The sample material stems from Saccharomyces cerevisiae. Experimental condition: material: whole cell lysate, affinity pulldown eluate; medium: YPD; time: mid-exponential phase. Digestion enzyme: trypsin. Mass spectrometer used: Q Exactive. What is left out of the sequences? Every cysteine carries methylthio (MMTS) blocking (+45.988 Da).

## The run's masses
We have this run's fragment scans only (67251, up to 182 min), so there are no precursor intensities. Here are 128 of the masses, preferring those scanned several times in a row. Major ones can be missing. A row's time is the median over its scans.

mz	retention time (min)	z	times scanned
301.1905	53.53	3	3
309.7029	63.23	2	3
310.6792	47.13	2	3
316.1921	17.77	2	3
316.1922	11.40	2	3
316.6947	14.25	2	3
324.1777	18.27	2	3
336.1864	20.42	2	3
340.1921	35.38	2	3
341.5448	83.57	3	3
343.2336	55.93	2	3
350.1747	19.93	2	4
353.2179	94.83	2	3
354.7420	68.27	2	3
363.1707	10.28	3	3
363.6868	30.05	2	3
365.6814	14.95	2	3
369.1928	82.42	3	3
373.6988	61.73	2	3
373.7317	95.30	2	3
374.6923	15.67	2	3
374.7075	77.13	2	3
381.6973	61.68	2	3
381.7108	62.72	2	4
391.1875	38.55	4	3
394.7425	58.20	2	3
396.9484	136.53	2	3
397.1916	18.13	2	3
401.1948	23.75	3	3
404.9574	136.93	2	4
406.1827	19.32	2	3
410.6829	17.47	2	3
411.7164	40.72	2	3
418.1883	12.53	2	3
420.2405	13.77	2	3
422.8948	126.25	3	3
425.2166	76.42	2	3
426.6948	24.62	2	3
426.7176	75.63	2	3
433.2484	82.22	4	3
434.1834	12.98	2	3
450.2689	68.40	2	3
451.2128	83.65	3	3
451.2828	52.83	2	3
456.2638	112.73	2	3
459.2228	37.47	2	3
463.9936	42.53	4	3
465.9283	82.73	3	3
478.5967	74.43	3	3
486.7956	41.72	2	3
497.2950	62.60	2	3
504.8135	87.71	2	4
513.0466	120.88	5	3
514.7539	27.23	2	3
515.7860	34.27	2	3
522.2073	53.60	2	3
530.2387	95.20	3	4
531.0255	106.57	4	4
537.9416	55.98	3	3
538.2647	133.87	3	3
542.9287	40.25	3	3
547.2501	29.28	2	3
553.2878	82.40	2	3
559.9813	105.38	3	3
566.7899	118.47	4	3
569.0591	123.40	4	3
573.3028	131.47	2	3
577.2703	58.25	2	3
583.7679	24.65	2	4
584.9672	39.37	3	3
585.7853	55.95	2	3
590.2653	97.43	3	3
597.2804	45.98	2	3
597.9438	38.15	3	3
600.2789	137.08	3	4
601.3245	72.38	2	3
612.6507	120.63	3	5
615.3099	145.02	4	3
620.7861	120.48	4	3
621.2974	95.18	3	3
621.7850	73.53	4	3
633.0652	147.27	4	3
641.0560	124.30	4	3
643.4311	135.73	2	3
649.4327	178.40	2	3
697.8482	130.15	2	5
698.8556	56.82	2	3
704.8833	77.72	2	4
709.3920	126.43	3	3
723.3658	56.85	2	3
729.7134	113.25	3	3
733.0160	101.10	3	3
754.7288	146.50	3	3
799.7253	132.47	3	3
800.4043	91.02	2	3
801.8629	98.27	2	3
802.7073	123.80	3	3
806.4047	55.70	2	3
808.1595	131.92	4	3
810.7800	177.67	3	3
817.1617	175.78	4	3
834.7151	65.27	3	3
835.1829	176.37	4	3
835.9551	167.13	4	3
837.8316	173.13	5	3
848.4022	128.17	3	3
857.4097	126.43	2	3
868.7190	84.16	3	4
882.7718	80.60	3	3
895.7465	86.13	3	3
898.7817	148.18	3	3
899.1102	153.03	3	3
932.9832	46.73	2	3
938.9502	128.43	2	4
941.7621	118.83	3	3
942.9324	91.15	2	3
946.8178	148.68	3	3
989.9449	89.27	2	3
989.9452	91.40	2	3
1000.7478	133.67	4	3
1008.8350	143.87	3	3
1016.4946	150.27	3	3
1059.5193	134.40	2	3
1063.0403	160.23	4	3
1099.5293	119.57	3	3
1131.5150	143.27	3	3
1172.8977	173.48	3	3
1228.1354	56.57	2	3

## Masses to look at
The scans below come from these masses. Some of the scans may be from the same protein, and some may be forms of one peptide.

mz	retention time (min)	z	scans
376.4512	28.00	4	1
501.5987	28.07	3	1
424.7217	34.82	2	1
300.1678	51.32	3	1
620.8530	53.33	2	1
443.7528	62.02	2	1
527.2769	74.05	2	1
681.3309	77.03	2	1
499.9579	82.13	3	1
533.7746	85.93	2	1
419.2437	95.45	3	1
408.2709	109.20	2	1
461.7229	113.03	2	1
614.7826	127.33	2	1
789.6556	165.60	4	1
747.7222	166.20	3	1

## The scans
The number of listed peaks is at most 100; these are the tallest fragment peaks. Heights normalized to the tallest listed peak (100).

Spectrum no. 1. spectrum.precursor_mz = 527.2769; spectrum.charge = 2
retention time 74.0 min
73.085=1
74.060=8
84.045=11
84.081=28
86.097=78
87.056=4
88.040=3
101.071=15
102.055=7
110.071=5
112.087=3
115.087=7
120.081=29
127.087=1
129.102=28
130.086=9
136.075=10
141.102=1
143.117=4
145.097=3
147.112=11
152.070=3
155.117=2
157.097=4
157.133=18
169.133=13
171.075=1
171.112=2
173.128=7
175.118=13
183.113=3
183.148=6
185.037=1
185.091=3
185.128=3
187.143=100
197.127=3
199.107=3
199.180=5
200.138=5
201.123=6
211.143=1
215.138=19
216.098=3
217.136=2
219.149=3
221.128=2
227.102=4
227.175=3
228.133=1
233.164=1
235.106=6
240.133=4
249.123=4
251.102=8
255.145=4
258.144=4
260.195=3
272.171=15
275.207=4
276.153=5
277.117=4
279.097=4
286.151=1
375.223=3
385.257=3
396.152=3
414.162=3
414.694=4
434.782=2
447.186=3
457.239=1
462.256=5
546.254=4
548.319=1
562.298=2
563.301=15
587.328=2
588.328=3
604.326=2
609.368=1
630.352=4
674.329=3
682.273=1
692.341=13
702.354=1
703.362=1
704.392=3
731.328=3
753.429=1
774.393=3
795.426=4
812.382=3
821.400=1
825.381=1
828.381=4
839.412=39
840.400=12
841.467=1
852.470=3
Marked peaks: 147.11 is y1 +K; 276.15 is y2 +E; 375.22 is y3 +V; 462.26 is y4 +S; 563.30 is y5 +T; 692.34 is y6 +E; 839.41 is y7 +F; 215.14 is b2 +TL; 129.10 is y1-H2O; 130.09 is y1-NH3; 258.14 is y2-H2O; 674.33 is y6-H2O; 821.40 is y7-H2O; 197.13 is b2-H2O; 74.06 is a1; 187.14 is a2; 249.12 is internal FE-CO; 277.12 is internal FE; 84.05 is immonium E-H2O; 84.08 is immonium K-NH3; 86.10 is immonium L/I; 102.06 is immonium E; 120.08 is immonium F
Proposed sequence: TLFETSVEK
Certainty: high, 99%
Other possibilities: nothing close

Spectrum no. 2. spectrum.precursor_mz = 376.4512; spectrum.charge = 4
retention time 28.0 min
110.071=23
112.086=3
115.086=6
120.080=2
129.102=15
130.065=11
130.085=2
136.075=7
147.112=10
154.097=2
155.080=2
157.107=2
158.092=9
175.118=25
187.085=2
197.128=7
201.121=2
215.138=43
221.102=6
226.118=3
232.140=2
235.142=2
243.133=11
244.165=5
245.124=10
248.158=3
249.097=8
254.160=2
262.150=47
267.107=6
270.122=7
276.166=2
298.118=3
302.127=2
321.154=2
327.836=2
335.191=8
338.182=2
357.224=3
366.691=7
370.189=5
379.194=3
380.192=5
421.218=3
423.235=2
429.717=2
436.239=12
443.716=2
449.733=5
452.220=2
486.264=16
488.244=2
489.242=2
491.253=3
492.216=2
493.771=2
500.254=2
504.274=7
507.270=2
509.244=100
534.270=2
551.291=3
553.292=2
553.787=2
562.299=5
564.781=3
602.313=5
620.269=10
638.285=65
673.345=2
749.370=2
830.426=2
Marked peaks: 175.12 is y1 +R; 262.15 is y2 +S; 504.27 is y4 +EI; 830.43 is y7 +PQT; 493.77 is y8++ +R; 562.30 is y9++ +H; 243.13 is b2 +LE; 380.19 is b3 +H; 673.35 is b5 +HR; 449.73 is b7++ +PQ; 500.25 is b8++ +T; 564.78 is b9++ +E; 157.11 is y1-H2O; 158.09 is y1-NH3; 245.12 is y2-NH3; 357.22 is y3-H2O; 486.26 is y4-H2O; 553.29 is y9-H2O++; 553.79 is y9-NH3++; 491.25 is b8-H2O++; 215.14 is a2; 110.07 is immonium H; 112.09 is immonium R-NH3
Proposed sequence: LEHHRPQTEISR
Certainty: high, 99%
Other possibilities: nothing close

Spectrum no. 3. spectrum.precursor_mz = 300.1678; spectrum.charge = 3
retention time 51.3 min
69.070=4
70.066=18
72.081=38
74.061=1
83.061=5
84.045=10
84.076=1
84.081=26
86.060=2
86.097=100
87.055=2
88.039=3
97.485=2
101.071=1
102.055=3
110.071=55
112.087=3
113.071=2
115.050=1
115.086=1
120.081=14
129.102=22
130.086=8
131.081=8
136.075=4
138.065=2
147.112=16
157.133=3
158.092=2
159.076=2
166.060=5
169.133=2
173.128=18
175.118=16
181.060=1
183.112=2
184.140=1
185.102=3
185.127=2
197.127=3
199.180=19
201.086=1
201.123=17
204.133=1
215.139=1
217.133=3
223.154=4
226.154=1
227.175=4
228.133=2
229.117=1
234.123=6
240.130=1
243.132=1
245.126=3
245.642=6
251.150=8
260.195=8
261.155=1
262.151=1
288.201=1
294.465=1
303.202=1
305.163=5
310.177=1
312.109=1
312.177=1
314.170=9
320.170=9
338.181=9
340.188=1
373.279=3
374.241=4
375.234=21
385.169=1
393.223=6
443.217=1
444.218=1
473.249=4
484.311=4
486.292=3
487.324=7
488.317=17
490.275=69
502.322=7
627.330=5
Marked peaks: 175.12 is y1 +R; 393.22 is y3 +FA; 490.28 is y4 +P; 245.64 is y4++; 627.33 is y5 +H; 314.17 is y5++; 159.08 is b2 +AS; 158.09 is y1-NH3; 473.25 is y4-NH3; 131.08 is a2; 173.13 is internal SL-CO; 183.11 is internal SL-H2O; 201.12 is internal SL; 217.13 is internal PF-CO; 223.15 is internal LH-CO; 245.13 is internal PF; 251.15 is internal LH; 320.17 is internal SLH-H2O; 338.18 is internal SLH; 70.07 is immonium P; 86.10 is immonium L/I; 110.07 is immonium H; 112.09 is immonium R-NH3; 120.08 is immonium F
Proposed sequence: ASLHPFAR
Certainty: high, 98%
Other possibilities: nothing close

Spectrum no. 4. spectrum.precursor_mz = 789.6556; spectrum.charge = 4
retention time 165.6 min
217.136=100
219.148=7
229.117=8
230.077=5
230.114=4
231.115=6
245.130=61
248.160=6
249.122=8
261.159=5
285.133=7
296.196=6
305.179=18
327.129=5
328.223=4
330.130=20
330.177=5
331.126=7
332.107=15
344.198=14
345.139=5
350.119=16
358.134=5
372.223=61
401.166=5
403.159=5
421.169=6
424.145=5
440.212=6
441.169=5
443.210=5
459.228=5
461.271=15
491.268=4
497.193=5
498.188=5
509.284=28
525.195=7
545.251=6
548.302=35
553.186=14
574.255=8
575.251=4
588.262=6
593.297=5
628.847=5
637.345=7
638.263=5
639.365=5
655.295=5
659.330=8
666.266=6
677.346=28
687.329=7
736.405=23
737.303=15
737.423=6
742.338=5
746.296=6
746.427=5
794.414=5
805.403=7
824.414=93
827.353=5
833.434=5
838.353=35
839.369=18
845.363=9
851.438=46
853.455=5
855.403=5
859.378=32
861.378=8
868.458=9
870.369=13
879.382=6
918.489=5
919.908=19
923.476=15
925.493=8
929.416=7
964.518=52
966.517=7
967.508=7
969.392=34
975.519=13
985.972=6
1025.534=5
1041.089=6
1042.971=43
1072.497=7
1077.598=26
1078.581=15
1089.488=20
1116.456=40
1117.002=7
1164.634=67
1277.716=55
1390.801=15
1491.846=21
Marked peaks: 372.22 is y4; 509.28 is y5 +H; 637.35 is y6 +Q; 736.41 is y7 +V; 851.44 is y8 +D; 964.52 is y9 +L; 1077.60 is y10 +L; 1164.63 is y11 +S; 1277.72 is y12 +L; 639.37 is y12++; 1390.80 is y13 +I; 1491.85 is y14 +T; 746.43 is y14++; 975.52 is y19++; 245.13 is b2 +ML; 344.20 is b3 +V; 459.23 is b4 +D; 574.26 is b5 +D; 687.33 is b6 +I; 859.38 is b8 +GD; 833.43 is y8-H2O; 737.42 is y14-H2O++; 966.52 is y19-H2O++; 1089.49 is b10-H2O; 217.14 is a2; 229.12 is internal DI; 230.08 is internal ND; 230.11 is internal GAT; 249.12 is internal FT; 328.22 is internal TIL; 330.13 is internal VDD; 331.13 is internal TND; 345.14 is internal DGAT; 358.13 is internal NDGA; 401.17 is internal DDIG; 421.17 is internal GDFT; 443.21 is internal LVDD
Proposed sequence: MLVDDIGDFTVTNDGATILSLLDVQHPAGK
Certainty: high, 99%
Other possibilities: nothing close

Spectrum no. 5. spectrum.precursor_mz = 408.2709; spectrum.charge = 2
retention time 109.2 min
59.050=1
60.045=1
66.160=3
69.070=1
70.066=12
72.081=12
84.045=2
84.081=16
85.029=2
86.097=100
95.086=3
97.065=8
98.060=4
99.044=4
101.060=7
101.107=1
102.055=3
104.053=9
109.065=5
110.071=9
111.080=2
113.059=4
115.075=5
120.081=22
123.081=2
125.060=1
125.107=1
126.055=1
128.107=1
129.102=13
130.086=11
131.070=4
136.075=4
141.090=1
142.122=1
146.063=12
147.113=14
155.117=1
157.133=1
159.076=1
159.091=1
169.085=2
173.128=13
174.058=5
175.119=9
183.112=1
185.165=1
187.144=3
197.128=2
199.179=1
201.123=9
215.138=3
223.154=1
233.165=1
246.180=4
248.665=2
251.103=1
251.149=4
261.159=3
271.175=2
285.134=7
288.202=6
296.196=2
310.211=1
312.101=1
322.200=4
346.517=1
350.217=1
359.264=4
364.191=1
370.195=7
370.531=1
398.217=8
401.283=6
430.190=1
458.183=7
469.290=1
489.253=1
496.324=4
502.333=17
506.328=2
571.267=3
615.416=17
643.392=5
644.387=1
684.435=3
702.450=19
Marked peaks: 175.12 is y1 +R; 288.20 is y2 +I; 401.28 is y3 +L; 502.33 is y4 +T; 615.42 is y5 +L; 702.45 is y6 +S; 201.12 is b2 +LS; 271.18 is y2-NH3; 684.44 is y6-H2O; 183.11 is b2-H2O; 296.20 is b3-H2O; 173.13 is a2; 187.14 is internal LT-CO; 197.13 is internal LT-H2O; 215.14 is internal LT; 60.05 is immonium S; 86.10 is immonium L/I
Proposed sequence: LSLTLIR
Certainty: high, 99%
Other possibilities: nothing close

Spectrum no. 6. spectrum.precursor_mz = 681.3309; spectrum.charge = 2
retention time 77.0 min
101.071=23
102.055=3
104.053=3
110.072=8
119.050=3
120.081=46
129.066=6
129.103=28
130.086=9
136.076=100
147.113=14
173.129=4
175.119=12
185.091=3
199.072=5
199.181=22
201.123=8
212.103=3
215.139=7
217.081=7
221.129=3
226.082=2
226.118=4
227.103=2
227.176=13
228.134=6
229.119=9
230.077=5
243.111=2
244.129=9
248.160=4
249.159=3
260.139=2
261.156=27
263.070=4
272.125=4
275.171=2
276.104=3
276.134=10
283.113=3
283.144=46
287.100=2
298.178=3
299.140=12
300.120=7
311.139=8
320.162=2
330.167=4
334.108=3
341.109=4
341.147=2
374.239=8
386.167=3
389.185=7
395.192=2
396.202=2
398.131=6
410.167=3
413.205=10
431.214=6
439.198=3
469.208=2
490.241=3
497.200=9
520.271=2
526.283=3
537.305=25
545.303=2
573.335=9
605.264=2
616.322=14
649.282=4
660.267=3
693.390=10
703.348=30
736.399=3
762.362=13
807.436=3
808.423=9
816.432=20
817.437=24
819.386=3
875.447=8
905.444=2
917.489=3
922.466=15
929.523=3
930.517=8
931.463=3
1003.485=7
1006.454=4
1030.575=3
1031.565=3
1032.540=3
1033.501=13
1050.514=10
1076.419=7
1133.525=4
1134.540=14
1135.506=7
Marked peaks: 147.11 is y1 +K; 261.16 is y2 +N; 374.24 is y3 +I; 537.31 is y4 +Y; 693.39 is y6 +GV; 808.42 is y7 +D; 922.47 is y8 +N; 1050.51 is y9 +Q; 311.14 is b2 +YF; 439.20 is b3 +Q; 129.10 is y1-H2O; 130.09 is y1-NH3; 244.13 is y2-NH3; 520.27 is y4-NH3; 396.20 is y7-NH3++; 905.44 is y8-NH3; 1033.50 is y9-NH3; 283.14 is a2; 228.13 is internal IN; 230.08 is internal ND; 243.11 is internal QN; 272.13 is internal DGV; 276.13 is internal FQ; 287.10 is internal NDG; 320.16 is internal GVY; 386.17 is internal NDGV; 101.07 is immonium Q; 120.08 is immonium F; 136.08 is immonium Y
Proposed sequence: YFQNDGVYINK as its M+1 isotope
Certainty: high, 99%
Other possibilities: nothing close

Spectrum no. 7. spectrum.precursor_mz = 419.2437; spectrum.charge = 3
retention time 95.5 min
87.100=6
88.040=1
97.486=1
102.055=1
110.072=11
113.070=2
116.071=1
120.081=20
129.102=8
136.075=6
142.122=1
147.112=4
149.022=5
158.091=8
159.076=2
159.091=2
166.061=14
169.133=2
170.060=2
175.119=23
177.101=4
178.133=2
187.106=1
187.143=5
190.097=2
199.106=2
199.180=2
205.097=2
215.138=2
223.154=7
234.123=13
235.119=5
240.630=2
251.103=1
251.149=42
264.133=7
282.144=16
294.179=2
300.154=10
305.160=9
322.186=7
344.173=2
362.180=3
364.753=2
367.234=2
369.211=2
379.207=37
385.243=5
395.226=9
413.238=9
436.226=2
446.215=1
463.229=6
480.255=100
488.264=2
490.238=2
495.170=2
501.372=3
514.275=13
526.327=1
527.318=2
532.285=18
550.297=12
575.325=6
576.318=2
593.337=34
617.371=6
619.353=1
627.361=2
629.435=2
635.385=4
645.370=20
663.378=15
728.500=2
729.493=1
Marked peaks: 175.12 is y1 +R; 322.19 is y2 +F; 379.21 is y3 +G; 480.26 is y4 +T; 240.63 is y4++; 593.34 is y5 +I; 251.15 is b2 +IH; 550.30 is b5 +PTT; 663.38 is b6 +I; 158.09 is y1-NH3; 305.16 is y2-NH3; 362.18 is y3-NH3; 463.23 is y4-NH3; 575.33 is y5-H2O; 576.32 is y5-NH3; 532.29 is b5-H2O; 645.37 is b6-H2O; 223.15 is a2; 635.39 is a6; 413.24 is precursor-H2O+++; 159.08 is internal TG; 177.10 is internal GF-CO; 187.14 is internal TI-CO; 199.11 is internal PT; 205.10 is internal GF; 215.14 is internal TI; 235.12 is internal HP; 282.14 is internal PTT-H2O; 300.15 is internal PTT; 385.24 is internal IITG; 110.07 is immonium H; 120.08 is immonium F
Proposed sequence: IHPTTIITGFR
Certainty: high, 99%
Other possibilities: nothing close

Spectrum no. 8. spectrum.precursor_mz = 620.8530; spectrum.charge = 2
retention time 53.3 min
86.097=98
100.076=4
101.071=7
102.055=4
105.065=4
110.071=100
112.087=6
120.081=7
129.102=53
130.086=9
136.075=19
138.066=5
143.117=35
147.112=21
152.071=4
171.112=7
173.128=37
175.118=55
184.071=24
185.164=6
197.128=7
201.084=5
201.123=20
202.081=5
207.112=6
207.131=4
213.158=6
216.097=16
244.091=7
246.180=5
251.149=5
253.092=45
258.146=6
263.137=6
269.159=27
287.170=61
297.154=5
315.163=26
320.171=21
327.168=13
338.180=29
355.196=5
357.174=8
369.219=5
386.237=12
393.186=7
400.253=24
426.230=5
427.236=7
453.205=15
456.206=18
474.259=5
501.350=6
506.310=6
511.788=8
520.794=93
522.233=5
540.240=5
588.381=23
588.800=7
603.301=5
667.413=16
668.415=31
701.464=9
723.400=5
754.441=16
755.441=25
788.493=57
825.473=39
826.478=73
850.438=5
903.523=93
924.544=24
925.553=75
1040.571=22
Marked peaks: 175.12 is y1 +R; 501.35 is y4 +VVK; 588.38 is y5 +S; 701.46 is y6 +L; 788.49 is y7 +S; 903.52 is y8 +D; 1040.57 is y9 +H; 520.79 is y9++; 201.12 is b2 +SL; 338.18 is b3 +H; 453.21 is b4 +D; 540.24 is b5 +S; 327.17 is b6++ +L; 386.24 is y7-NH3++; 511.79 is y9-H2O++; 320.17 is b3-H2O; 522.23 is b5-H2O; 173.13 is a2; 251.15 is internal LH; 253.09 is internal HD; 86.10 is immonium L/I; 110.07 is immonium H; 112.09 is immonium R-NH3
Proposed sequence: SLHDSLSVVKR
Certainty: high, 99%
Other possibilities: nothing close

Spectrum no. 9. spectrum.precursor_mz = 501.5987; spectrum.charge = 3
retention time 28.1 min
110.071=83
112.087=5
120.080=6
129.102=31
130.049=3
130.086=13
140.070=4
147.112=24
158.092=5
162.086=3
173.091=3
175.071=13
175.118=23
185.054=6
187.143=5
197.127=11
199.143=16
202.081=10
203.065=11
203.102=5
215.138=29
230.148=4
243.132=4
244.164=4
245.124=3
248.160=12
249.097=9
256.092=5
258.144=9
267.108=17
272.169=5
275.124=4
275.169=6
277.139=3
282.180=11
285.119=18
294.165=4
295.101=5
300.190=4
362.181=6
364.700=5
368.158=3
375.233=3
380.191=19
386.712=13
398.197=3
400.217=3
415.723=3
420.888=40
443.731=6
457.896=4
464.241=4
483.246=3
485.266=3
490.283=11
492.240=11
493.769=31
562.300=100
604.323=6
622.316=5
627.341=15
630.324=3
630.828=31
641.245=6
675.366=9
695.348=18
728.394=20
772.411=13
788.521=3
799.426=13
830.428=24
The same neutral mass as scan 2, at another charge and at about the same time. Shared peaks include scan 2's b2, b3, y1, y7, y8++ and y9++.
Marked peaks: 175.12 is y1 +R; 375.23 is y3 +IS; 830.43 is y7; 415.72 is y7++; 493.77 is y8++ +R; 562.30 is y9++ +H; 630.83 is y10++ +H; 420.89 is y10+++; 695.35 is y11++ +E; 243.13 is b2 +LE; 380.19 is b3 +H; 158.09 is y1-NH3; 245.12 is y2-NH3; 622.32 is y10-NH3++; 362.18 is b3-H2O; 215.14 is a2; 249.10 is internal EH-H2O; 267.11 is internal EH; 275.12 is internal HH; 294.17 is internal HR; 110.07 is immonium H; 112.09 is immonium R-NH3
Proposed sequence: LEHHRPQTEISR
Certainty: high, 99%
Other possibilities: nothing close
Probable co-eluting peptide: DSATHELTK (2+, m/z 501.25): 147.11 is y1; 203.07 is b2; 248.16 is y2; 490.28 is y4; 627.34 is y5; 641.25 is b6; 728.39 is y6; 799.43 is y7

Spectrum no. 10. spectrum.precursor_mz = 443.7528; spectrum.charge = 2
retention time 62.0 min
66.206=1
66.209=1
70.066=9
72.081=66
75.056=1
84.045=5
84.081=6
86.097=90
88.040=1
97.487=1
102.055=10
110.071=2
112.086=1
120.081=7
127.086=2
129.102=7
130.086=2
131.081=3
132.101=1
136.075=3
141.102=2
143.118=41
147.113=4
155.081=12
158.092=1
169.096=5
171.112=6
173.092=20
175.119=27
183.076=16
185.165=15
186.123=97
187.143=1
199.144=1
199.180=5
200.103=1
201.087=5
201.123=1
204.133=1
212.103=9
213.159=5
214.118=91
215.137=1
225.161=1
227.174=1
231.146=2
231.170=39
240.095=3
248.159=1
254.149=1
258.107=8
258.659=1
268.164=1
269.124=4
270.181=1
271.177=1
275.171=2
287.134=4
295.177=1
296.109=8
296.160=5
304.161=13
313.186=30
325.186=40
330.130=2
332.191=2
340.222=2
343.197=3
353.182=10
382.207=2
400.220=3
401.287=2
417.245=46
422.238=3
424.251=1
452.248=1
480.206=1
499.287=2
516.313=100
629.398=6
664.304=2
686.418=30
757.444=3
Marked peaks: 175.12 is y1 +R; 304.16 is y2 +E; 417.25 is y3 +L; 516.31 is y4 +V; 258.66 is y4++; 629.40 is y5 +I; 686.42 is y6 +G; 201.09 is b2 +EA; 258.11 is b3 +G; 158.09 is y1-NH3; 287.13 is y2-NH3; 400.22 is y3-NH3; 499.29 is y4-NH3; 183.08 is b2-H2O; 240.10 is b3-H2O; 353.18 is b4-H2O; 452.25 is b5-H2O; 102.06 is a1; 173.09 is a2; 143.12 is internal GI-CO; 171.11 is internal GI; 185.17 is internal IV-CO; 213.16 is internal IV; 270.18 is internal GIV; 72.08 is immonium V; 84.05 is immonium E-H2O; 86.10 is immonium L/I; 112.09 is immonium R-NH3
Proposed sequence: EAGIVLER
Certainty: high, 99%
Other possibilities: nothing close

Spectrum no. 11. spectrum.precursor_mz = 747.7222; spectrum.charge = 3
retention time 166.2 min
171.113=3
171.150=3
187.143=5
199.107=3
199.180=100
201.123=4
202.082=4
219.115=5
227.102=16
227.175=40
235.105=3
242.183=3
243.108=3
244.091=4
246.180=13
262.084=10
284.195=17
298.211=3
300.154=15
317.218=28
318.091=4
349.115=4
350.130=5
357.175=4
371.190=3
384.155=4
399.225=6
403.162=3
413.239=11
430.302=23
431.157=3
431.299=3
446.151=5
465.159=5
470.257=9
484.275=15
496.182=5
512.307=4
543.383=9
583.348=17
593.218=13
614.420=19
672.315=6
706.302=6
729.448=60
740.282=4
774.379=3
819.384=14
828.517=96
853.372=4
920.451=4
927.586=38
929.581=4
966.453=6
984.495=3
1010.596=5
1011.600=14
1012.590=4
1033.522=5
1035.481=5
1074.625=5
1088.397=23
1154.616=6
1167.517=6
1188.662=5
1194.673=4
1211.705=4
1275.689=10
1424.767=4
Marked peaks: 246.18 is y2 +VK; 317.22 is y3 +A; 430.30 is y4 +L; 543.38 is y5 +L; 614.42 is y6 +A; 729.45 is y7 +D; 828.52 is y8 +V; 927.59 is y9 +V; 1074.63 is y10 +M(+15.99); 1188.66 is y11 +N; 1275.69 is y12 +S; 227.18 is b2 +II; 284.20 is b3 +G; 470.26 is b5 +AD; 672.32 is b7 +SD; 819.38 is b8 +F; 966.45 is b9 +F; 1167.52 is b11 +SN; 1035.48 is b10-H2O; 199.18 is a2; 171.11 is internal IG; 202.08 is internal SN; 235.11 is internal FS; 244.09 is internal GAD; 262.08 is internal NM(+15.99); 298.21 is internal ALL; 300.15 is internal DAL; 318.09 is internal DSD; 349.12 is internal SNM(+15.99); 350.13 is internal SDF; 357.18 is internal IGAD; 399.23 is internal VDAL; 413.24 is internal DALL; 465.16 is internal DSDF; 496.18 is internal FSNM(+15.99)
Proposed sequence: IIGADSDFFSNM(+15.99)VVDALLAVK
Certainty: high, 99%
Other possibilities: nothing close

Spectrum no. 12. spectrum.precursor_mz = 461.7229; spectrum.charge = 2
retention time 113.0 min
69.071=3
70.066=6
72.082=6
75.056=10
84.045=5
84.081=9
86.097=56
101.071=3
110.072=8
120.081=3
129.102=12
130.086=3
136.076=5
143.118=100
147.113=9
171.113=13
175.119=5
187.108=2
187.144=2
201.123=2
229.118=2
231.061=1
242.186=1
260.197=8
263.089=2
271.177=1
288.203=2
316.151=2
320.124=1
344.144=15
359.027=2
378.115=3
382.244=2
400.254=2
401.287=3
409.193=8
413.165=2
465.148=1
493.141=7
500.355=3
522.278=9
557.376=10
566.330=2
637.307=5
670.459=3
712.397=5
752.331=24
Marked peaks: 147.11 is y1 +K; 260.20 is y2 +L; 409.19 is y3 +C; 522.28 is y4 +L; 637.31 is y5 +D; 752.33 is y6 +D; 171.11 is b2 +GI; 129.10 is y1-H2O; 130.09 is y1-NH3; 242.19 is y2-H2O; 143.12 is a2; 201.12 is internal ID-CO; 229.12 is internal ID; 231.06 is internal DD; 263.09 is internal LC; 344.14 is internal IDD; 378.12 is internal DLC; 493.14 is internal DDLC; 84.08 is immonium K-NH3; 86.10 is immonium L/I
Proposed sequence: GIDDLCLK
Certainty: high, 99%
Other possibilities: nothing close

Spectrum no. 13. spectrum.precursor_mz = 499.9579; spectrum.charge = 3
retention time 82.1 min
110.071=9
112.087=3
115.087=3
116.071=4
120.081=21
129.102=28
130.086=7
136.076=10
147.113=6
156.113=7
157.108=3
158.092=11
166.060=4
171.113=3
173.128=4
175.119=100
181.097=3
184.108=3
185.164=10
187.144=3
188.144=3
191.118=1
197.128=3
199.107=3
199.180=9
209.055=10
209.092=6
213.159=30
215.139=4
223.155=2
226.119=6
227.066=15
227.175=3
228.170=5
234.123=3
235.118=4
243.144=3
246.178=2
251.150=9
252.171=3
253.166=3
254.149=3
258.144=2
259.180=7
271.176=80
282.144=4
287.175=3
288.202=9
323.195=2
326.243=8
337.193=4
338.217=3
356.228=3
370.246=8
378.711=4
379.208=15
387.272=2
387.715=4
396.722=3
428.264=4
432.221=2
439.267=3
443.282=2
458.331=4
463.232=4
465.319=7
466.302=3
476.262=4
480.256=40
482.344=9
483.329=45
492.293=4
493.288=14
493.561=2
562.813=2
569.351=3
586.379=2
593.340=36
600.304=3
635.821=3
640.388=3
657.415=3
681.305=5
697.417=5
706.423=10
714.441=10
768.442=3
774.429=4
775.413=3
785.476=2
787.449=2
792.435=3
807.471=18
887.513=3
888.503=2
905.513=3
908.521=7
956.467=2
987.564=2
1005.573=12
Against scan 7, this peptide measures about 242.14 Da heavier. Shared peaks include that scan's y1, y3, y4 and y5. Shifted by that mass: scan 7's b2 to 493.29 (b4 here), b5 to 792.44 (b7 here), b6 to 905.51 (b8 here).
Marked peaks: 175.12 is y1 +R; 379.21 is y3 +GF; 480.26 is y4 +T; 593.34 is y5 +I; 706.42 is y6 +I; 807.47 is y7 +T; 908.52 is y8 +T; 1005.57 is y9 +P; 243.14 is b2 +NK; 356.23 is b3 +I; 493.29 is b4 +H; 792.44 is b7 +PTT; 396.72 is b7++; 905.51 is b8 +I; 157.11 is y1-H2O; 158.09 is y1-NH3; 463.23 is y4-NH3; 987.56 is y9-H2O; 562.81 is y10-H2O++; 226.12 is b2-NH3; 338.22 is b3-H2O; 476.26 is b4-NH3; 337.19 is b6-H2O++; 774.43 is b7-H2O; 775.41 is b7-NH3; 387.72 is b7-H2O++; 887.51 is b8-H2O; 171.11 is internal PT-CO; 181.10 is internal PT-H2O; 187.14 is internal TI-CO; 197.13 is internal TI-H2O; 199.11 is internal PT; 199.18 is internal II-CO; 215.14 is internal TI; 223.16 is internal IH-CO; 227.18 is internal II; 235.12 is internal HP; 251.15 is internal IH; 110.07 is immonium H; 112.09 is immonium R-NH3; 120.08 is immonium F
Proposed sequence: NKIHPTTIITGFR
Certainty: high, 99%
Other possibilities: nothing close

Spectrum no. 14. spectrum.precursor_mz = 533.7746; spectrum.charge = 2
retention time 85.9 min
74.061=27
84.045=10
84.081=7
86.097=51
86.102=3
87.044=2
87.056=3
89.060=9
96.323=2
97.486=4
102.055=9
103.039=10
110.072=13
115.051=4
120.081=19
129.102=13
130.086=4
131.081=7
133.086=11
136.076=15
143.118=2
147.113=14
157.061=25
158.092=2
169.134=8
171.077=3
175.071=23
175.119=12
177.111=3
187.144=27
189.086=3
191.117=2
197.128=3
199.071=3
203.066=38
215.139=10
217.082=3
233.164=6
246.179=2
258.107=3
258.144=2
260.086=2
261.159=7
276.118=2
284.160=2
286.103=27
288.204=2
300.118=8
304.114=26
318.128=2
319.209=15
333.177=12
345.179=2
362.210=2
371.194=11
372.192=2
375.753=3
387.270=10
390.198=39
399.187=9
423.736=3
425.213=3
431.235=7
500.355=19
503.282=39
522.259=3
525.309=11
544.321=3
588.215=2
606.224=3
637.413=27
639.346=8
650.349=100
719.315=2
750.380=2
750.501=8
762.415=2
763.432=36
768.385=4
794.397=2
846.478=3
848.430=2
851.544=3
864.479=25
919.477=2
Marked peaks: 147.11 is y1 +K; 333.18 is y3 +GE; 390.20 is y4 +G; 503.28 is y5 +L; 650.35 is y6 +F; 763.43 is y7 +L; 864.48 is y8 +T; 203.07 is b2 +SD; 304.11 is b3 +T; 129.10 is y1-H2O; 130.09 is y1-NH3; 258.14 is y2-H2O; 372.19 is y4-H2O; 846.48 is y8-H2O; 423.74 is y8-H2O++; 286.10 is b3-H2O; 399.19 is b4-H2O; 175.07 is a2; 276.12 is a3; 87.06 is internal GG-CO; 115.05 is internal GG; 187.14 is internal TL-CO; 189.09 is internal DT-CO; 197.13 is internal TL-H2O; 199.07 is internal DT-H2O; 215.14 is internal TL; 217.08 is internal DT; 233.16 is internal LF-CO; 261.16 is internal LF; 362.21 is internal TLF; 74.06 is immonium T; 84.05 is immonium E-H2O; 84.08 is immonium K-NH3; 86.10 is immonium L/I; 102.06 is immonium E; 120.08 is immonium F
Proposed sequence: SDTLFLGGEK
Certainty: high, 99%
Other possibilities: nothing close

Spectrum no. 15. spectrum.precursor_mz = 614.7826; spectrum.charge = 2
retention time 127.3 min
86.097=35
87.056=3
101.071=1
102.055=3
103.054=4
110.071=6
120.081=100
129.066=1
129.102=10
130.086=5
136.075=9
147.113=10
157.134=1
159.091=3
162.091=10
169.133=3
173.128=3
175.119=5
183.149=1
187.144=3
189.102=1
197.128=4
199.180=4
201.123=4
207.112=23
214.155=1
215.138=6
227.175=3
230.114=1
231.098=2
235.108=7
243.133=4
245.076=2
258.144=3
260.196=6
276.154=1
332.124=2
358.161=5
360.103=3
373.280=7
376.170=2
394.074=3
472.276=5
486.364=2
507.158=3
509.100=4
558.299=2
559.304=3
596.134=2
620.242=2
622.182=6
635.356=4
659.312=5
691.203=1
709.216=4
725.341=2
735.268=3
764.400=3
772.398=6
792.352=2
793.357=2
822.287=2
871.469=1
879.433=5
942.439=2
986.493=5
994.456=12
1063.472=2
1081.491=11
Marked peaks: 147.11 is y1 +K; 260.20 is y2 +I; 373.28 is y3 +L; 486.36 is y4 +I; 635.36 is y5 +C; 764.40 is y6 +E; 879.43 is y7 +D; 994.46 is y8 +D; 1081.49 is y9 +S; 235.11 is b2 +FS; 129.10 is y1-H2O; 130.09 is y1-NH3; 1063.47 is y9-H2O; 332.12 is b3-H2O; 207.11 is a2; 199.18 is internal IL-CO; 227.18 is internal IL; 245.08 is internal DE; 360.10 is internal DDE; 376.17 is internal CIL; 394.07 is internal DEC; 507.16 is internal DECI; 509.10 is internal DDEC; 86.10 is immonium L/I; 102.06 is immonium E; 120.08 is immonium F
Proposed sequence: FSDDECILIK
Certainty: high, 99%
Other possibilities: nothing close

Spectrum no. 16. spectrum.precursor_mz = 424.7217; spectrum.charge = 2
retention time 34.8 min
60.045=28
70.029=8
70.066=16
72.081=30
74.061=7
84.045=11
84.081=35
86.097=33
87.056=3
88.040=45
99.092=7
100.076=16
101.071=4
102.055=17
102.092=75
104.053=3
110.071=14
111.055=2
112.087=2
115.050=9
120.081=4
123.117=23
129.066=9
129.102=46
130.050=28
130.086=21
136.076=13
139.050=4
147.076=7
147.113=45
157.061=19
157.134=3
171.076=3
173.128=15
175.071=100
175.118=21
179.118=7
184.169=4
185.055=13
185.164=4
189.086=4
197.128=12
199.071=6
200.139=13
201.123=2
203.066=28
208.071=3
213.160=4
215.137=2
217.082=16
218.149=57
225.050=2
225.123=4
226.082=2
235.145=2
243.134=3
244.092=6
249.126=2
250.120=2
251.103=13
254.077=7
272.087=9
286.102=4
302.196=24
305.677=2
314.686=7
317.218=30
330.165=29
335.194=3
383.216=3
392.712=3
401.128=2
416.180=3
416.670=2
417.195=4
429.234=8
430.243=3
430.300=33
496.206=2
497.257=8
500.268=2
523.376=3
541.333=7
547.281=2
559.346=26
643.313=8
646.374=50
Marked peaks: 147.11 is y1 +K; 218.15 is y2 +A; 317.22 is y3 +V; 430.30 is y4 +L; 559.35 is y5 +E; 646.37 is y6 +S; 203.07 is b2 +DS; 129.10 is y1-H2O; 130.09 is y1-NH3; 200.14 is y2-H2O; 201.12 is y2-NH3; 541.33 is y5-H2O; 314.69 is y6-H2O++; 185.06 is b2-H2O; 272.09 is b3-H2O; 401.13 is b4-H2O; 88.04 is a1; 175.07 is a2; 185.16 is internal LV-CO; 189.09 is internal SE-CO; 199.07 is internal SE-H2O; 213.16 is internal LV; 215.14 is internal EL-CO; 217.08 is internal SE; 225.12 is internal EL-H2O; 243.13 is internal EL; 330.17 is internal SEL; 417.20 is internal SSEL; 429.23 is internal SELV; 60.05 is immonium S; 72.08 is immonium V; 84.05 is immonium E-H2O; 84.08 is immonium K-NH3; 86.10 is immonium L/I; 102.06 is immonium E
Proposed sequence: DSSELVAK
Certainty: high, 99%
Other possibilities: nothing close

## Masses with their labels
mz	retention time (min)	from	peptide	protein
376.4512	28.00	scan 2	LEHHRPQTEISR	STT4
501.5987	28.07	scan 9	LEHHRPQTEISR	STT4
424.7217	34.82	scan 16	DSSELVAK	TCP1
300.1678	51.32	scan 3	ASLHPFAR	STT4
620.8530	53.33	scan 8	SLHDSLSVVKR	TCP1
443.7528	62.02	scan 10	EAGIVLER	TCP1
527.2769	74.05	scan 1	TLFETSVEK	RNA14
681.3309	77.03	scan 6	YFQNDGVYINK as its M+1 isotope	RNA14
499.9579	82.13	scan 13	NKIHPTTIITGFR	TCP1
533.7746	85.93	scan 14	SDTLFLGGEK	TCP1
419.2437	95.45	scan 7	IHPTTIITGFR	TCP1
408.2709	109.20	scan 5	LSLTLIR	STT4
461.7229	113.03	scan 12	GIDDLCLK	TCP1
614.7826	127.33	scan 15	FSDDECILIK	TCP1
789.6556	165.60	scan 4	MLVDDIGDFTVTNDGATILSLLDVQHPAGK	TCP1
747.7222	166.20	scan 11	IIGADSDFFSNM(+15.99)VVDALLAVK	TCP1

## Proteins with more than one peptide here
- Scans 1 and 6: 2 peptides of mRNA 3'-end-processing protein RNA14 (RNA14, P25298). These scans cover residues 478-488 and 504-512 of its 677 residues.
- Scans 2, 3, 5 and 9: 3 peptides of Phosphatidylinositol 4-kinase STT4 (STT4, P37297). These scans cover residues 400-406, 649-660 and 1231-1238 of its 1900 residues.
- Scans 4, 7, 8, 10, 11, 12, 13, 14, 15 and 16: 10 peptides of T-complex protein 1 subunit alpha (TCP1, P12612). These scans cover residues 10-19, 52-81, 118-130, 168-188, 277-284, 301-308, 366-375, 401-411 and 469-476 of its 559 residues.